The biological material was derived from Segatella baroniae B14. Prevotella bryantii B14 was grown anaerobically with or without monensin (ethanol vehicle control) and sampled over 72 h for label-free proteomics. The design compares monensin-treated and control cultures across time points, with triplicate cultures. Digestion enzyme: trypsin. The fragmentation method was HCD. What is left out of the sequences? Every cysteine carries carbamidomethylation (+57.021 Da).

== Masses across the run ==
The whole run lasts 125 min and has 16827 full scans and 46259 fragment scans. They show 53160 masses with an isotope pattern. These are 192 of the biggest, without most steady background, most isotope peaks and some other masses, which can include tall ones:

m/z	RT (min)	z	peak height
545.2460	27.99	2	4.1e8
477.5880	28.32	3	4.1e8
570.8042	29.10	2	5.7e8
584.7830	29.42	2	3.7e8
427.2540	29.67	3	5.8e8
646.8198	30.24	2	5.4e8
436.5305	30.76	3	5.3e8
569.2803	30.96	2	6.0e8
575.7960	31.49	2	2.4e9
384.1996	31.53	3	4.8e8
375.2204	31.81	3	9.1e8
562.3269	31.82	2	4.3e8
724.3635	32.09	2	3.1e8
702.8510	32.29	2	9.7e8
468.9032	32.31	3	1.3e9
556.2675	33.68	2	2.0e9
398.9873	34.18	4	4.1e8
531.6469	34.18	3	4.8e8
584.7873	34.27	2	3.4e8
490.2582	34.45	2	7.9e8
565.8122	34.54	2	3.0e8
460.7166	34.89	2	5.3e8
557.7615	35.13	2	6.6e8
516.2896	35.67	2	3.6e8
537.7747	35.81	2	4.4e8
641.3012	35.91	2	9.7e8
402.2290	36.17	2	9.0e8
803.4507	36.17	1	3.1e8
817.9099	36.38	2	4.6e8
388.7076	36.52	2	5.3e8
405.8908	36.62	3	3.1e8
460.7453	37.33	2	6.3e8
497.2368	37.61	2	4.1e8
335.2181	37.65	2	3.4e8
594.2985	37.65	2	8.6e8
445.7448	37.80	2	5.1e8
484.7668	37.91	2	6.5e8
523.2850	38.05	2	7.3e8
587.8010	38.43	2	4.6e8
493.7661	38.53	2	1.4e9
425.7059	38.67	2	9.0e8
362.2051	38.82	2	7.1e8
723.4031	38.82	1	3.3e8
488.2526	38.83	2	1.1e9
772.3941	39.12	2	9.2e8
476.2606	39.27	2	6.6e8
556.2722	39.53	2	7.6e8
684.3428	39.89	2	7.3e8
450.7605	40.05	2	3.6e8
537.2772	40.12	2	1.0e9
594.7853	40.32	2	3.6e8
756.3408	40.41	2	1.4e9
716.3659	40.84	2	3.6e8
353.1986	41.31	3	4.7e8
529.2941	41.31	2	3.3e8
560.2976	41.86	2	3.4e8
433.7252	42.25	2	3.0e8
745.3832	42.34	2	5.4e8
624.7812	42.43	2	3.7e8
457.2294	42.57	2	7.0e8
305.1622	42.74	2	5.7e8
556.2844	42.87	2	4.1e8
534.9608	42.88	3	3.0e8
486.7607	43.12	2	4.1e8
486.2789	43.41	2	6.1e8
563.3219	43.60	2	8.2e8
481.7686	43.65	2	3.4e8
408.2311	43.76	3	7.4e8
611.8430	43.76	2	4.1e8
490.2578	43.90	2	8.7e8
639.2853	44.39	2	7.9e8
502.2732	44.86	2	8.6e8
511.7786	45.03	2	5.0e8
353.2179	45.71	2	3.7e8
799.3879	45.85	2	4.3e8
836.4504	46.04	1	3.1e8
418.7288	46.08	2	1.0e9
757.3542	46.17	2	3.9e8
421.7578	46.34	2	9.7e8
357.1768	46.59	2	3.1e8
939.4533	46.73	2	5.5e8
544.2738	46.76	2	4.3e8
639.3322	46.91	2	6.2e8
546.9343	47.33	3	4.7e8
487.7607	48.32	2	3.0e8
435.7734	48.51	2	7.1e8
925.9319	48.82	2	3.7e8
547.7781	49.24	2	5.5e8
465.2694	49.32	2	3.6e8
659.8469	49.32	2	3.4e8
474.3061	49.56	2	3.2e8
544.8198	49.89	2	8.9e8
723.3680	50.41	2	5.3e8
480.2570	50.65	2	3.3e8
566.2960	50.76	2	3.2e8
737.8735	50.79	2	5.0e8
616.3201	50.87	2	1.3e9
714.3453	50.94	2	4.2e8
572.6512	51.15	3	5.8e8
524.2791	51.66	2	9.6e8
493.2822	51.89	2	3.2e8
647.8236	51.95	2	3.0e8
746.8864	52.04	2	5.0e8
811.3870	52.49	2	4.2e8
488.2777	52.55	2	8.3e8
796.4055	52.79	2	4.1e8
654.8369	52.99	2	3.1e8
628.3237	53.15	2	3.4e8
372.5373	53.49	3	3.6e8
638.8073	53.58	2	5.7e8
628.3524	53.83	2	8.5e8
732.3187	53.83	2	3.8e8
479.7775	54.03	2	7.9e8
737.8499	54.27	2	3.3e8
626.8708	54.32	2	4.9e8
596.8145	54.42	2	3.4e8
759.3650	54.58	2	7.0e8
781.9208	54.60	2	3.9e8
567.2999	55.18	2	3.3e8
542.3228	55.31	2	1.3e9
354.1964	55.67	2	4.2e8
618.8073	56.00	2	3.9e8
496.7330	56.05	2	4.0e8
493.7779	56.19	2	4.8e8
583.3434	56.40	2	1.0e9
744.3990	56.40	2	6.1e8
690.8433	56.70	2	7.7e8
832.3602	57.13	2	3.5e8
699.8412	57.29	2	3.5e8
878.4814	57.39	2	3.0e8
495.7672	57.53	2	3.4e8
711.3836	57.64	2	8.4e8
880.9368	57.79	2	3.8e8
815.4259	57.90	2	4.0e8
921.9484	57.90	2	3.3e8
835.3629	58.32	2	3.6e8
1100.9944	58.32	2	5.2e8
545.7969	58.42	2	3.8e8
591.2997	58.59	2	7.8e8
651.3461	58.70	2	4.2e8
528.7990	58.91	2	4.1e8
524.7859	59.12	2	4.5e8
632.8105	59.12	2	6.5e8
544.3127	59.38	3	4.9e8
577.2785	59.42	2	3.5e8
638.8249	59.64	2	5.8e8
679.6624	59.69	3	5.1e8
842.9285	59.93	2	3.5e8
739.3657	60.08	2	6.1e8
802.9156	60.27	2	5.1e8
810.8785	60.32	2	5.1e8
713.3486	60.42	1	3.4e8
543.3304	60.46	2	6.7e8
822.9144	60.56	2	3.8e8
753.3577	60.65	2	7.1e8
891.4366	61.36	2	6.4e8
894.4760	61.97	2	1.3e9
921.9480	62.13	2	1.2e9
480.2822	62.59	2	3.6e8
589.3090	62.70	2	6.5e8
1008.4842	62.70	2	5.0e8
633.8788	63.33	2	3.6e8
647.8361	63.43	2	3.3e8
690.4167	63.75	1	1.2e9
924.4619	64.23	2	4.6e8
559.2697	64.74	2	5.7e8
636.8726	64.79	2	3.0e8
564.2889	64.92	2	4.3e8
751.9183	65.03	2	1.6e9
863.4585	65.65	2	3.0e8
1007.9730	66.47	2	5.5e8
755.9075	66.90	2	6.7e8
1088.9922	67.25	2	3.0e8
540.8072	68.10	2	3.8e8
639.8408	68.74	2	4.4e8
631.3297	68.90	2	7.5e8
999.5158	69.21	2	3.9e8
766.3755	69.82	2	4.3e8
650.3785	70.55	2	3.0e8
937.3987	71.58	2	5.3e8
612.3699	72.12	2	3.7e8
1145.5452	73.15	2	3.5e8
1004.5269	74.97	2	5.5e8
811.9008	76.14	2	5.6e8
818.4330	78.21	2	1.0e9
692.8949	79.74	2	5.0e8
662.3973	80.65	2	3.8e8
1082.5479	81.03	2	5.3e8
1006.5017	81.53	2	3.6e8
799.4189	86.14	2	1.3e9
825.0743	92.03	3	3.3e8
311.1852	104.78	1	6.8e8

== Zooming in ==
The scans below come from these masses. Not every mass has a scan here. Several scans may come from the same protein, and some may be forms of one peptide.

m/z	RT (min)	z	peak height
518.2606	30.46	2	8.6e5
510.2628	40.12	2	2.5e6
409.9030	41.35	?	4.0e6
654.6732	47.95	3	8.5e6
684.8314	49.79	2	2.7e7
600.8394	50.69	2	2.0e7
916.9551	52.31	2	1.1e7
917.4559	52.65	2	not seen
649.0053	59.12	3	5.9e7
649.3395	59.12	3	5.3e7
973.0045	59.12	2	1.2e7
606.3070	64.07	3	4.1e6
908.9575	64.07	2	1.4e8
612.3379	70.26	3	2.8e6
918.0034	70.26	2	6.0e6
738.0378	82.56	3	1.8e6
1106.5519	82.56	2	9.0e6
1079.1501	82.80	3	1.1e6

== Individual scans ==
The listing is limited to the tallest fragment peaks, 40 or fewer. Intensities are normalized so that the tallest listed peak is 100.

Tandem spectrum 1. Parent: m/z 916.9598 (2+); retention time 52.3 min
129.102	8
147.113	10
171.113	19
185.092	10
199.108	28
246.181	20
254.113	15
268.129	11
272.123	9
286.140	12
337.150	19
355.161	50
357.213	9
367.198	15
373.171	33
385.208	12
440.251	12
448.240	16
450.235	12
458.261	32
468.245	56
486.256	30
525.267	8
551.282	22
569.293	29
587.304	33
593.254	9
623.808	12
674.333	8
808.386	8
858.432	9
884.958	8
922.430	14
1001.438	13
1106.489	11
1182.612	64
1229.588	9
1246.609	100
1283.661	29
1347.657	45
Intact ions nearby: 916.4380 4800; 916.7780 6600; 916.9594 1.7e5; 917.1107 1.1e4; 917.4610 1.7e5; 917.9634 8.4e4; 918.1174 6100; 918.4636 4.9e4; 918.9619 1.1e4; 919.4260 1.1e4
What each peak is: 147.113 = y1 +K, 246.181 = y2 +V, 448.240 = y4 +SD, 808.386 = y7 +NM[Oxidation]V, 922.430 = y8 +N, 1246.609 = y11 +PNL, 623.808 = y11^2, 1347.657 = y12 +T, 674.333 = y12^2, 199.108 = b2 +TP, 286.140 = b3 +S, 373.171 = b4 +S, 486.256 = b5 +I, 587.304 = b6 +T, 129.102 = y1-18, 858.432 = y8-64, 1182.612 = y11-64, 1229.588 = y11-17, 1283.661 = y12-64, 268.129 = b3-18, 355.161 = b4-18, 468.245 = b5-18, 569.293 = b6-18, 171.113 = a2, 458.261 = a5, 884.958 = precursor-64^2, 185.092 = internal PS, 254.113 = internal PSS-18, 272.123 = internal PSS, 385.208 = internal PSSI
Sequence: TPSSITPNLNNM[Oxidation]VSDVK
Confidence: 0.99
Also possible: none found
From: Uncharacterized protein (PBR_1732, D8DW11, Segatella baroniae)

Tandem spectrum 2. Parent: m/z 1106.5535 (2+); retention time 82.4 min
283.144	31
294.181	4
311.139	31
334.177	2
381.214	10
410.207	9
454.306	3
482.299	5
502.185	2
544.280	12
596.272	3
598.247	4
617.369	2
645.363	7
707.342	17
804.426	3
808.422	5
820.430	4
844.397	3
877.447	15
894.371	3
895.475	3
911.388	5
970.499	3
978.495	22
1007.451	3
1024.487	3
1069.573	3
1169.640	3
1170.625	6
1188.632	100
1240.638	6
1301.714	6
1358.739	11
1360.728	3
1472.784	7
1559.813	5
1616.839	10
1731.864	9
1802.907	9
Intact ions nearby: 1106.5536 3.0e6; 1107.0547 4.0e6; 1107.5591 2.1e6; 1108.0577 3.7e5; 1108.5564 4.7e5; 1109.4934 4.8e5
What each peak is: 294.181 = y2 +FK, 381.214 = y3 +S, 544.280 = y4 +Y, 707.342 = y5 +Y, 820.430 = y6 +L, 877.447 = y7 +G, 978.495 = y8 +T, 1188.632 = y10 +PI, 1301.714 = y11 +L, 1358.739 = y12 +G, 1472.784 = y13 +N, 1559.813 = y14 +S, 1616.839 = y15 +G, 1731.864 = y16 +D, 1802.907 = y17 +A, 311.139 = b2 +FY, 410.207 = b3 +V, 596.272 = b5 +AD, 911.388 = b9, 1170.625 = y10-18, 894.371 = b9-17, 1007.451 = b10-17, 283.144 = a2, 334.177 = internal YVA, 482.299 = internal PITGL, 645.363 = internal PITGLY
Sequence: FYVADGSNGLPITGLYYSFK
Confidence: 0.99
Also possible: none found
From: Uncharacterized protein (PBR_1732, D8DW11, Segatella baroniae)

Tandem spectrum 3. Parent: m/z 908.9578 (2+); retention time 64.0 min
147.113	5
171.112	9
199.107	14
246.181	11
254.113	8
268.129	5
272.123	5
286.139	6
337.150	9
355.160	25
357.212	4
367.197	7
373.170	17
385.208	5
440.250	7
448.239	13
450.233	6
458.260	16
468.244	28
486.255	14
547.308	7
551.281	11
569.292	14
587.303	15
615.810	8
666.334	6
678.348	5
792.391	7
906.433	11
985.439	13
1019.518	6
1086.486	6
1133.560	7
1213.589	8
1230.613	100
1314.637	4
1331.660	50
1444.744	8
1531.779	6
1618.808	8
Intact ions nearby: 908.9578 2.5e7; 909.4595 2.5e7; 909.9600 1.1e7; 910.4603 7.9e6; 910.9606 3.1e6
Against scan 1, this peptide measures about 16.00 Da lighter. Shared peaks include that scan's b2, b3, b4, b5, b6, y1, y2 and y4. Shifted by that mass, divided by the ion's charge: that scan's y7 to 792.391, y8 to 906.433, y11 to 1230.613, y11^2 to 615.810, y12 to 1331.660.
What each peak is: 147.113 = y1 +K, 246.181 = y2 +V, 448.239 = y4 +SD, 547.308 = y5 +V, 678.348 = y6 +M, 792.391 = y7 +N, 906.433 = y8 +N, 1019.518 = y9 +L, 1133.560 = y10 +N, 1230.613 = y11 +P, 615.810 = y11^2, 1331.660 = y12 +T, 666.334 = y12^2, 1444.744 = y13 +I, 1531.779 = y14 +S, 1618.808 = y15 +S, 199.107 = b2 +TP, 286.139 = b3 +S, 373.170 = b4 +S, 486.255 = b5 +I, 587.303 = b6 +T, 1213.589 = y11-17, 1314.637 = y12-17, 268.129 = b3-18, 355.160 = b4-18, 468.244 = b5-18, 569.292 = b6-18, 171.112 = a2, 458.260 = a5, 254.113 = internal PSS-18, 272.123 = internal PSS, 385.208 = internal PSSI
Sequence: TPSSITPNLNNMVSDVK
Confidence: 0.99
Also possible: none found
From: Uncharacterized protein (PBR_1732, D8DW11, Segatella baroniae)

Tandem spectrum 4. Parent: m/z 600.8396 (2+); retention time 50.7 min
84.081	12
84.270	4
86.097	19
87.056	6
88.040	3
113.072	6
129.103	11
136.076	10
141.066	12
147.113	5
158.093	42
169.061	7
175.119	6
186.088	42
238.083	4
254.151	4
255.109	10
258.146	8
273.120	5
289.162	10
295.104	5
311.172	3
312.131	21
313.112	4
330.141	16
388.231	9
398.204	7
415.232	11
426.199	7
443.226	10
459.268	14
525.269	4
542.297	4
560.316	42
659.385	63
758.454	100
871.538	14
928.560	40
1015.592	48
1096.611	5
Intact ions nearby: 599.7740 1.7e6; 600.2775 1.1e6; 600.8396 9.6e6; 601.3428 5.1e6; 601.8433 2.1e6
What each peak is: 175.119 = y1 +R, 289.162 = y3 +GG, 388.231 = y4 +V, 459.268 = y5 +A, 560.316 = y6 +T, 659.385 = y7 +V, 758.454 = y8 +V, 871.538 = y9 +I, 928.560 = y10 +G, 1015.592 = y11 +S, 186.088 = b2 +NA, 273.120 = b3 +S, 330.141 = b4 +G, 443.226 = b5 +I, 542.297 = b6 +V, 169.061 = b2-17, 255.109 = b3-18, 312.131 = b4-18, 313.112 = b4-17, 426.199 = b5-17, 525.269 = b6-17, 87.056 = a1, 158.093 = a2, 415.232 = a5, 258.146 = internal SGI, 86.097 = Imm-L/I
Sequence: NASGIVVTAVGGR
Confidence: 0.99
Also possible: none found
From: Uncharacterized protein (PBR_1732, D8DW11, Segatella baroniae)

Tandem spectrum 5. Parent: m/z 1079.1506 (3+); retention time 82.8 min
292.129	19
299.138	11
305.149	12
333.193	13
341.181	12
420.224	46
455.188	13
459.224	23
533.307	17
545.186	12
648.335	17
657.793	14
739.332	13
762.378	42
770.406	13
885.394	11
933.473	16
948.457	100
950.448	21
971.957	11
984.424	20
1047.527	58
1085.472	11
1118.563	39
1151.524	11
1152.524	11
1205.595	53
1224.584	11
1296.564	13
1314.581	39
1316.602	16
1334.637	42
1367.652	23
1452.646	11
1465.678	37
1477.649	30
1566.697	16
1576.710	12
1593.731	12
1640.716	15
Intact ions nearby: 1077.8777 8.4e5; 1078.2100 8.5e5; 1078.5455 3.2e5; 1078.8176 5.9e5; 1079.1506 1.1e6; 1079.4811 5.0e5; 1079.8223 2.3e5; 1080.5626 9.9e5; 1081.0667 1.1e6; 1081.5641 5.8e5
What each peak is: 333.193 = y2 +WK, 420.224 = y3 +S, 533.307 = y4 +I, 648.335 = y5 +D, 762.378 = y6 +N, 948.457 = y7 +W, 1047.527 = y8 +V, 1118.563 = y9 +A, 1205.595 = y10 +S, 1334.637 = y11 +E, 1465.678 = y12 +M, 1593.731 = y13 +Q, 545.186 = b5, 984.424 = b9, 1085.472 = b10 +T, 1314.581 = b13 +TGA, 657.793 = b13^2, 1477.649 = b14 +Y, 739.332 = b14^2, 1640.716 = b15 +Y, 1576.710 = y13-17, 1296.564 = b13-18, 292.129 = internal YQ, 341.181 = internal PDK
Sequence: EDANDPDKVTTGAYYQMESAVWNDISWK at M+2
Confidence: 0.99
Also possible: none found
From: Uncharacterized protein (PBR_1732, D8DW11, Segatella baroniae)

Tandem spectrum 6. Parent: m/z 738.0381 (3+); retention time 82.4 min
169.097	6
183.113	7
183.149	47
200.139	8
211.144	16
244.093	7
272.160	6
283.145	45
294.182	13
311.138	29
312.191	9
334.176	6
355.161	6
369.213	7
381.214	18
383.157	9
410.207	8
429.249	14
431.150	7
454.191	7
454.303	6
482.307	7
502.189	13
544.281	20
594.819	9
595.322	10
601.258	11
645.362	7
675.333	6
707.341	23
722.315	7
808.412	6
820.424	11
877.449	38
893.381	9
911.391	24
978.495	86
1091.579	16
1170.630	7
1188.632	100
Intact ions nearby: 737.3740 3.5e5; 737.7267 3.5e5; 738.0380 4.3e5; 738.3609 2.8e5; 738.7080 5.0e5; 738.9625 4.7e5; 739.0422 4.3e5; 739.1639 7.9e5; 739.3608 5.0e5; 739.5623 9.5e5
Same neutral mass as scan 2, at another charge and at about the same time. Shared peaks include scan 2's y2, y3, y4, y5, y6, y7, y8 and y10.
What each peak is: 294.182 = y2 +FK, 381.214 = y3 +S, 544.281 = y4 +Y, 707.341 = y5 +Y, 820.424 = y6 +L, 877.449 = y7 +G, 978.495 = y8 +T, 1091.579 = y9 +I, 1188.632 = y10 +P, 594.819 = y10^2, 311.138 = b2 +FY, 410.207 = b3 +V, 911.391 = b9, 1170.630 = y10-18, 722.315 = b7-18, 893.381 = b9-18, 283.145 = a2, 183.149 = internal LP-28, 211.144 = internal LP, 244.093 = internal ADG, 272.160 = internal ITG, 312.191 = internal PIT, 334.176 = internal YVA, 369.213 = internal PITG, 645.362 = internal PITGLY, 595.322 = y10^2+i
Sequence: FYVADGSNGLPITGLYYSFK
Confidence: 0.99
Also possible: none found
From: Uncharacterized protein (PBR_1732, D8DW11, Segatella baroniae)

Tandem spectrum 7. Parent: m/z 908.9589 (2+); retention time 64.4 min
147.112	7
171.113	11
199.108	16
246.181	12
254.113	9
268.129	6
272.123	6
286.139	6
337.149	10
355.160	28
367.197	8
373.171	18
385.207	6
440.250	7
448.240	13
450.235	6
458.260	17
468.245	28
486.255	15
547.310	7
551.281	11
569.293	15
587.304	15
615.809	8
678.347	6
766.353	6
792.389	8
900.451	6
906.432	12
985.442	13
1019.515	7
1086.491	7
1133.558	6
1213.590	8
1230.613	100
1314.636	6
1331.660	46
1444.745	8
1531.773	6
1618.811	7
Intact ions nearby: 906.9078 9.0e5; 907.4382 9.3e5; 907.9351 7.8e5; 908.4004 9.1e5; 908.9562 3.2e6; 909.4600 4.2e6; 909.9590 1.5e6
The same precursor as scan 3 and at about the same time. Shared peaks include that scan's y9, y10, y11, y11^2, y12, y13, y14 and y15.
What each peak is: 147.112 = y1 +K, 246.181 = y2 +V, 448.240 = y4 +SD, 547.310 = y5 +V, 678.347 = y6 +M, 792.389 = y7 +N, 906.432 = y8 +N, 1019.515 = y9 +L, 1133.558 = y10 +N, 1230.613 = y11 +P, 615.809 = y11^2, 1331.660 = y12 +T, 1444.745 = y13 +I, 1531.773 = y14 +S, 1618.811 = y15 +S, 199.108 = b2 +TP, 286.139 = b3 +S, 373.171 = b4 +S, 486.255 = b5 +I, 587.304 = b6 +T, 1213.590 = y11-17, 1314.636 = y12-17, 268.129 = b3-18, 355.160 = b4-18, 468.245 = b5-18, 569.293 = b6-18, 171.113 = a2, 458.260 = a5, 900.451 = precursor-17^2, 254.113 = internal PSS-18, 272.123 = internal PSS, 385.207 = internal PSSI
Sequence: TPSSITPNLNNMVSDVK
Confidence: 0.99
Also possible: none found
From: Uncharacterized protein (PBR_1732, D8DW11, Segatella baroniae)

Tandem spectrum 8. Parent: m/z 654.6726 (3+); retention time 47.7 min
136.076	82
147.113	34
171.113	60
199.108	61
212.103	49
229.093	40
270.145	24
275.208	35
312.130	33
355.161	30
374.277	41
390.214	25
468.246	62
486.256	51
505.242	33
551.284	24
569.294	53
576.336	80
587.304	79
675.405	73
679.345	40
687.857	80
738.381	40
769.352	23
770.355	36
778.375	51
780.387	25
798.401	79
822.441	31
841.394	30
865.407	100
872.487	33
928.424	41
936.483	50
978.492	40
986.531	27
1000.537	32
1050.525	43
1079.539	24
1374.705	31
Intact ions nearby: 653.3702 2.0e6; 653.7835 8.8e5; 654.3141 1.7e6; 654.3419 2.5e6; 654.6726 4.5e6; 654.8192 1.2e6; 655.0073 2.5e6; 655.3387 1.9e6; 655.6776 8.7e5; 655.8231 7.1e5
What each peak is: 147.113 = y1 +K, 275.208 = y2 +K, 374.277 = y3 +V, 576.336 = y5 +SD, 675.405 = y6 +V, 822.441 = y7 +M[Oxidation], 936.483 = y8 +N, 1050.525 = y9 +N, 1374.705 = y12 +PNL, 687.857 = y12^2, 738.381 = y13^2 +T, 199.108 = b2 +TP, 486.256 = b5 +SSI, 587.304 = b6 +T, 798.401 = b8 +PN, 872.487 = y8-64, 986.531 = y9-64, 679.345 = y12-17^2, 355.161 = b4-18, 468.246 = b5-18, 569.294 = b6-18, 780.387 = b8-18, 171.113 = a2, 212.103 = internal PN, 229.093 = internal NN
Sequence: TPSSITPNLNNM[Oxidation]VSDVKK at M+1
Confidence: 0.95
Also possible: none found
From: Uncharacterized protein (PBR_1732, D8DW11, Segatella baroniae)

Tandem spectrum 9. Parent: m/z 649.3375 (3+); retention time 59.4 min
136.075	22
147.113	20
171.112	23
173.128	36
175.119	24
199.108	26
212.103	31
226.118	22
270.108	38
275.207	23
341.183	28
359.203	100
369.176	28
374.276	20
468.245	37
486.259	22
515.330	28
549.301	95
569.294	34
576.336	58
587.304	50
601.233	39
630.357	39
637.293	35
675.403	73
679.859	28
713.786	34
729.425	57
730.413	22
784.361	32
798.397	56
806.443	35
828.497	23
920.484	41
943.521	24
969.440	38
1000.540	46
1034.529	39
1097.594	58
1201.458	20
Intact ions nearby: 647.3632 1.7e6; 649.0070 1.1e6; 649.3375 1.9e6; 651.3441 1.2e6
What each peak is: 147.113 = y1 +K, 275.207 = y2 +K, 374.276 = y3 +V, 576.336 = y5 +SD, 675.403 = y6 +V, 806.443 = y7 +M, 920.484 = y8 +N, 1034.529 = y9 +N, 679.859 = y12^2 +PNL, 199.108 = b2 +TP, 486.259 = b5 +SSI, 587.304 = b6 +T, 798.397 = b8 +PN, 468.245 = b5-18, 569.294 = b6-18, 171.112 = a2
Sequence: TPSSITPNLNNMVSDVKK at M+1
Confidence: 0.98
Also possible: none found
From: Uncharacterized protein (PBR_1732, D8DW11, Segatella baroniae)

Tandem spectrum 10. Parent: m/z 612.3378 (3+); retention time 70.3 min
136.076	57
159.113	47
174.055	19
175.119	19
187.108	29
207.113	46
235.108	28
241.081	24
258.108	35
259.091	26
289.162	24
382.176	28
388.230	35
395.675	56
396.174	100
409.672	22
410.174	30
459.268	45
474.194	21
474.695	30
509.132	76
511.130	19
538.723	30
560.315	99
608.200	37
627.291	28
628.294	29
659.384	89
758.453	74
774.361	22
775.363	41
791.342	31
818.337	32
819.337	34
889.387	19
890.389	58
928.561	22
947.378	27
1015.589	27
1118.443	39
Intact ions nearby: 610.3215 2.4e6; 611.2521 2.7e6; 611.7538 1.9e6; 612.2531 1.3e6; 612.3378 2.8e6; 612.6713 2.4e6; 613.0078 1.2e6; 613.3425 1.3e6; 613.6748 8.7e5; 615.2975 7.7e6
Against scan 4, this peptide measures about 634.33 Da heavier. Shared peaks include scan 4's y3, y4, y5, y6, y7, y8, y10 and y11.
What each peak is: 175.119 = y1 +R, 289.162 = y3 +GG, 388.230 = y4 +V, 459.268 = y5 +A, 560.315 = y6 +T, 659.384 = y7 +V, 758.453 = y8 +V, 928.561 = y10 +GI, 1015.589 = y11 +S, 187.108 = b2 +SV, 159.113 = a2, 136.076 = Imm-Y
Sequence: SVITAYNASGIVVTAVGGR
Confidence: 0.99
Also possible: none found
From: Uncharacterized protein (PBR_1732, D8DW11, Segatella baroniae)

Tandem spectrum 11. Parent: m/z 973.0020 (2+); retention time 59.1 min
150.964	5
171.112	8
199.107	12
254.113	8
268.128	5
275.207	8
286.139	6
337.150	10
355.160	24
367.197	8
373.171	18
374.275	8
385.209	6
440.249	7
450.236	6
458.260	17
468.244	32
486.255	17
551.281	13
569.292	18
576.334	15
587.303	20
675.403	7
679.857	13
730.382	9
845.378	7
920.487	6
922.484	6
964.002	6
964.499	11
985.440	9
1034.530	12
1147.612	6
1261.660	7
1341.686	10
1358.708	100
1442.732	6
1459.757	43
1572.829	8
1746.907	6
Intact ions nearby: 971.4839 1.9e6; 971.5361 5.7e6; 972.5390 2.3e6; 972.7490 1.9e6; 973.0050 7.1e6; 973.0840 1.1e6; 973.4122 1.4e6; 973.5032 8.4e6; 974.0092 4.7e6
Against scan 7, this peptide measures about 128.09 Da heavier. Shared peaks include that scan's b2, b3, b4, b5 and b6. Shifted by that mass: that scan's y1 to 275.207 (y2 here), y2 to 374.275 (y3 here), y4 to 576.334 (y5 here), y5 to 675.403 (y6 here), y7 to 920.487 (y8 here).
What each peak is: 275.207 = y2 +KK, 374.275 = y3 +V, 576.334 = y5 +SD, 675.403 = y6 +V, 920.487 = y8 +NM, 1034.530 = y9 +N, 1147.612 = y10 +L, 1261.660 = y11 +N, 1358.708 = y12 +P, 679.857 = y12^2, 1459.757 = y13 +T, 730.382 = y13^2, 1572.829 = y14 +I, 1746.907 = y16 +SS, 922.484 = y17^2 +P, 199.107 = b2 +TP, 286.139 = b3 +S, 373.171 = b4 +S, 486.255 = b5 +I, 587.303 = b6 +T, 1341.686 = y12-17, 1442.732 = y13-17, 268.128 = b3-18, 355.160 = b4-18, 468.244 = b5-18, 569.292 = b6-18, 171.112 = a2, 458.260 = a5, 964.002 = precursor-18^2, 964.499 = precursor-17^2, 385.209 = internal PSSI
Sequence: TPSSITPNLNNMVSDVKK
Confidence: 0.99
Also possible: none found
From: Uncharacterized protein (PBR_1732, D8DW11, Segatella baroniae)

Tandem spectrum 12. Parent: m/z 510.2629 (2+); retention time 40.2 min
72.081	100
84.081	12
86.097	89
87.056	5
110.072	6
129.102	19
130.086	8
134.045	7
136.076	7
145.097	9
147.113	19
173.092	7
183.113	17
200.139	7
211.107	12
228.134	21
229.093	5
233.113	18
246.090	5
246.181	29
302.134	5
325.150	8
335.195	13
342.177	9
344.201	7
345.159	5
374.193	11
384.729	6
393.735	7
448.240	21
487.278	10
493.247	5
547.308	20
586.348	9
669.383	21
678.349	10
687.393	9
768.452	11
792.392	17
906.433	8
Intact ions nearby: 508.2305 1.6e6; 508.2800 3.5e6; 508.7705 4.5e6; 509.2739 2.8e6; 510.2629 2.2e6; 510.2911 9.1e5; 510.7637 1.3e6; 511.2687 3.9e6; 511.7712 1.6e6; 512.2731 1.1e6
Compared with scan 3, the neutral mass is about 797.39 Da lighter. Recurring here: that scan's y1, y2, y4, y5, y6, y7 and y8.
What each peak is: 147.113 = y1 +K, 246.181 = y2 +V, 448.240 = y4 +SD, 547.308 = y5 +V, 678.349 = y6 +M, 792.392 = y7 +N, 906.433 = y8 +N, 228.134 = b2 +LN, 342.177 = b3 +N, 129.102 = y1-18, 130.086 = y1-17, 211.107 = b2-17, 325.150 = b3-17, 200.139 = a2, 229.093 = internal NN, 246.090 = internal NM, 302.134 = internal VSD, 345.159 = internal NMV, 72.081 = Imm-V, 84.081 = Imm-K-17, 86.097 = Imm-L/I, 87.056 = Imm-N
Sequence: LNNMVSDVK
Confidence: 0.99
Also possible: none found
From: Uncharacterized protein (PBR_1732, D8DW11, Segatella baroniae)

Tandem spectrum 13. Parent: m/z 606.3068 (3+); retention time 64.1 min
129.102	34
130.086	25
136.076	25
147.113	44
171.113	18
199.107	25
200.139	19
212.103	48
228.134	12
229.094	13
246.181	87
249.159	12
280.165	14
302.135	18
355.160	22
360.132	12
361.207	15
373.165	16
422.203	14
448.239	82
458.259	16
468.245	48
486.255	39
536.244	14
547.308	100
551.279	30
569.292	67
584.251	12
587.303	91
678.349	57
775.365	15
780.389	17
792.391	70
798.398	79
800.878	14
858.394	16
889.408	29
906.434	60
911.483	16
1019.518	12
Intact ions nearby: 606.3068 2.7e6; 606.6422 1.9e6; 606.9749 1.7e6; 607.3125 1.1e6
Same neutral mass as scan 3, at another charge and at about the same time. Recurring here: that scan's y1, y2, y4, y5, y6, y7, y8 and y9.
What each peak is: 147.113 = y1 +K, 246.181 = y2 +V, 361.207 = y3 +D, 448.239 = y4 +S, 547.308 = y5 +V, 678.349 = y6 +M, 792.391 = y7 +N, 906.434 = y8 +N, 1019.518 = y9 +L, 199.107 = b2 +TP, 486.255 = b5 +SSI, 587.303 = b6 +T, 798.398 = b8 +PN, 911.483 = b9 +L, 129.102 = y1-18, 130.086 = y1-17, 775.365 = y7-17, 889.408 = y8-17, 355.160 = b4-18, 468.245 = b5-18, 569.292 = b6-18, 780.389 = b8-18, 171.113 = a2, 458.259 = a5, 200.139 = internal NL-28, 212.103 = internal PN, 228.134 = internal NL, 229.094 = internal NN, 302.135 = internal VSD, 360.132 = internal NNM
Sequence: TPSSITPNLNNMVSDVK
Confidence: 0.95
Also possible: none found
From: Uncharacterized protein (PBR_1732, D8DW11, Segatella baroniae)

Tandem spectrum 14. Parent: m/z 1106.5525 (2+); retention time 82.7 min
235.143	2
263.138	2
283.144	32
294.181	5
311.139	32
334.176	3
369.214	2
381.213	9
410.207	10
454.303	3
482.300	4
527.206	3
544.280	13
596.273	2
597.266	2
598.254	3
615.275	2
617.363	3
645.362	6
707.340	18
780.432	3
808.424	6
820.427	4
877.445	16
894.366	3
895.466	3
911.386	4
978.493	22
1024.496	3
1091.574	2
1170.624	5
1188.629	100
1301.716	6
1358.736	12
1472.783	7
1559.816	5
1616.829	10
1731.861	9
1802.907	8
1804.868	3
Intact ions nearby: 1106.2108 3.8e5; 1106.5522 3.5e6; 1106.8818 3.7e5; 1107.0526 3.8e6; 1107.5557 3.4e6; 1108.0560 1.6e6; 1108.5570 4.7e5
The same precursor as scan 2 and at about the same time. Shared peaks include that scan's y10, y11, y12, y13, y14, y15, y16 and y17.
What each peak is: 294.181 = y2 +FK, 381.213 = y3 +S, 544.280 = y4 +Y, 707.340 = y5 +Y, 820.427 = y6 +L, 877.445 = y7 +G, 978.493 = y8 +T, 1091.574 = y9 +I, 1188.629 = y10 +P, 1301.716 = y11 +L, 1358.736 = y12 +G, 1472.783 = y13 +N, 1559.816 = y14 +S, 1616.829 = y15 +G, 1731.861 = y16 +D, 1802.907 = y17 +A, 311.139 = b2 +FY, 410.207 = b3 +V, 596.273 = b5 +AD, 911.386 = b9, 1170.624 = y10-18, 1024.496 = y19-17^2, 894.366 = b9-17, 283.144 = a2, 235.143 = internal YV-28, 263.138 = internal YV, 334.176 = internal YVA, 369.214 = internal PITG, 482.300 = internal PITGL, 645.362 = internal PITGLY
Sequence: FYVADGSNGLPITGLYYSFK
Confidence: 0.99
Also possible: none found
From: Uncharacterized protein (PBR_1732, D8DW11, Segatella baroniae)

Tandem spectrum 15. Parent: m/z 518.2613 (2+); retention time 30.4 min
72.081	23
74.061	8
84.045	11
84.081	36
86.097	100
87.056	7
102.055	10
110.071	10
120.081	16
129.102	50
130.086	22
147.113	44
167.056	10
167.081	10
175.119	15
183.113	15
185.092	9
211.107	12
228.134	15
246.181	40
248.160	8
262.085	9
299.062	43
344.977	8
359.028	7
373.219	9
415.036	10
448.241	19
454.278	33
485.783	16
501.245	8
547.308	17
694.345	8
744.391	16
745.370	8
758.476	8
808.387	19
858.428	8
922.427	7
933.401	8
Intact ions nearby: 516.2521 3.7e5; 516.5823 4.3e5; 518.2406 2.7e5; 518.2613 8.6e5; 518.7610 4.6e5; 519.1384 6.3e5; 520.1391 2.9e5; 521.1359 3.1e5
Compared with scan 12, this peptide measures about 16.00 Da heavier. Recurring here: scan 12's b2, y1, y2, y4 and y5. Moved by the same mass: that scan's y6 to 694.345, y7 to 808.387, y8 to 922.427.
What each peak is: 147.113 = y1 +K, 246.181 = y2 +V, 448.241 = y4 +SD, 547.308 = y5 +V, 694.345 = y6 +M[Oxidation], 808.387 = y7 +N, 922.427 = y8 +N, 228.134 = b2 +LN, 129.102 = y1-18, 130.086 = y1-17, 744.391 = y7-64, 858.428 = y8-64, 211.107 = b2-17, 262.085 = internal NM[Oxidation], 72.081 = Imm-V, 84.081 = Imm-K-17, 86.097 = Imm-L/I, 87.056 = Imm-N
Sequence: LNNM[Oxidation]VSDVK
Confidence: 0.99
Also possible: none found
From: Uncharacterized protein (PBR_1732, D8DW11, Segatella baroniae)

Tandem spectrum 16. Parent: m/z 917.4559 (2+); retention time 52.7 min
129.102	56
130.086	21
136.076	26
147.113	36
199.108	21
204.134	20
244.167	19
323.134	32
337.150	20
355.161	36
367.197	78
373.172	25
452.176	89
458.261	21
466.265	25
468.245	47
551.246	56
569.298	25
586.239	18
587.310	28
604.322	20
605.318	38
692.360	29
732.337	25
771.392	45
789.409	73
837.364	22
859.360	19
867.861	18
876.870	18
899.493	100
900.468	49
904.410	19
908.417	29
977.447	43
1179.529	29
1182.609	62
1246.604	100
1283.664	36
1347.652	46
What each peak is: 147.113 = y1 +K, 1246.604 = y11, 1347.652 = y12 +T, 199.108 = b2 +TP, 373.172 = b4 +SS, 587.310 = b6 +IT, 129.102 = y1-18, 130.086 = y1-17, 904.410 = y8-18, 1182.609 = y11-64, 1283.664 = y12-64, 355.161 = b4-18, 468.245 = b5-18, 569.298 = b6-18
Sequence: TPSSITPNLNNM[Oxidation]VSDVK at M+1
Confidence: 0.90
Also possible: none found
From: Uncharacterized protein (PBR_1732, D8DW11, Segatella baroniae)

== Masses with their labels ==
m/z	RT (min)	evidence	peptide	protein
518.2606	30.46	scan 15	LNNM[Oxidation]VSDVK	Uncharacterized protein (D8DW11)
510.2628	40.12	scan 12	LNNMVSDVK	Uncharacterized protein (D8DW11)
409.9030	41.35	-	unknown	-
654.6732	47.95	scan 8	TPSSITPNLNNM[Oxidation]VSDVKK at M+1	Uncharacterized protein (D8DW11)
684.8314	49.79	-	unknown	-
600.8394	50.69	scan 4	NASGIVVTAVGGR	Uncharacterized protein (D8DW11)
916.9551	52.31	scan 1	TPSSITPNLNNM[Oxidation]VSDVK	Uncharacterized protein (D8DW11)
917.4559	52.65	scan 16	TPSSITPNLNNM[Oxidation]VSDVK at M+1	Uncharacterized protein (D8DW11)
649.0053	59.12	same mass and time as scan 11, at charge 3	TPSSITPNLNNMVSDVKK	Uncharacterized protein (D8DW11)
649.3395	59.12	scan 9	TPSSITPNLNNMVSDVKK at M+1	Uncharacterized protein (D8DW11)
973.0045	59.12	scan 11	TPSSITPNLNNMVSDVKK	Uncharacterized protein (D8DW11)
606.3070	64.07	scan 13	TPSSITPNLNNMVSDVK	Uncharacterized protein (D8DW11)
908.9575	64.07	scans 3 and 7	TPSSITPNLNNMVSDVK	Uncharacterized protein (D8DW11)
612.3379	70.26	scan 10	SVITAYNASGIVVTAVGGR	Uncharacterized protein (D8DW11)
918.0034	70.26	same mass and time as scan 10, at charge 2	SVITAYNASGIVVTAVGGR	Uncharacterized protein (D8DW11)
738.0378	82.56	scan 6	FYVADGSNGLPITGLYYSFK	Uncharacterized protein (D8DW11)
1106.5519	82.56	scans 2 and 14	FYVADGSNGLPITGLYYSFK	Uncharacterized protein (D8DW11)
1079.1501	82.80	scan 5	EDANDPDKVTTGAYYQMESAVWNDISWK at M+2	Uncharacterized protein (D8DW11)

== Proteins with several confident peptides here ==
- Scans 1, 2, 3, 4, 5, 6, 7, 8, 9, 10, 11, 12, 13, 14, 15 and 16: 7 peptides of Uncharacterized protein (PBR_1732, D8DW11, Segatella baroniae). These scans cover residues 60-124 and 177-196 of its 376 residues.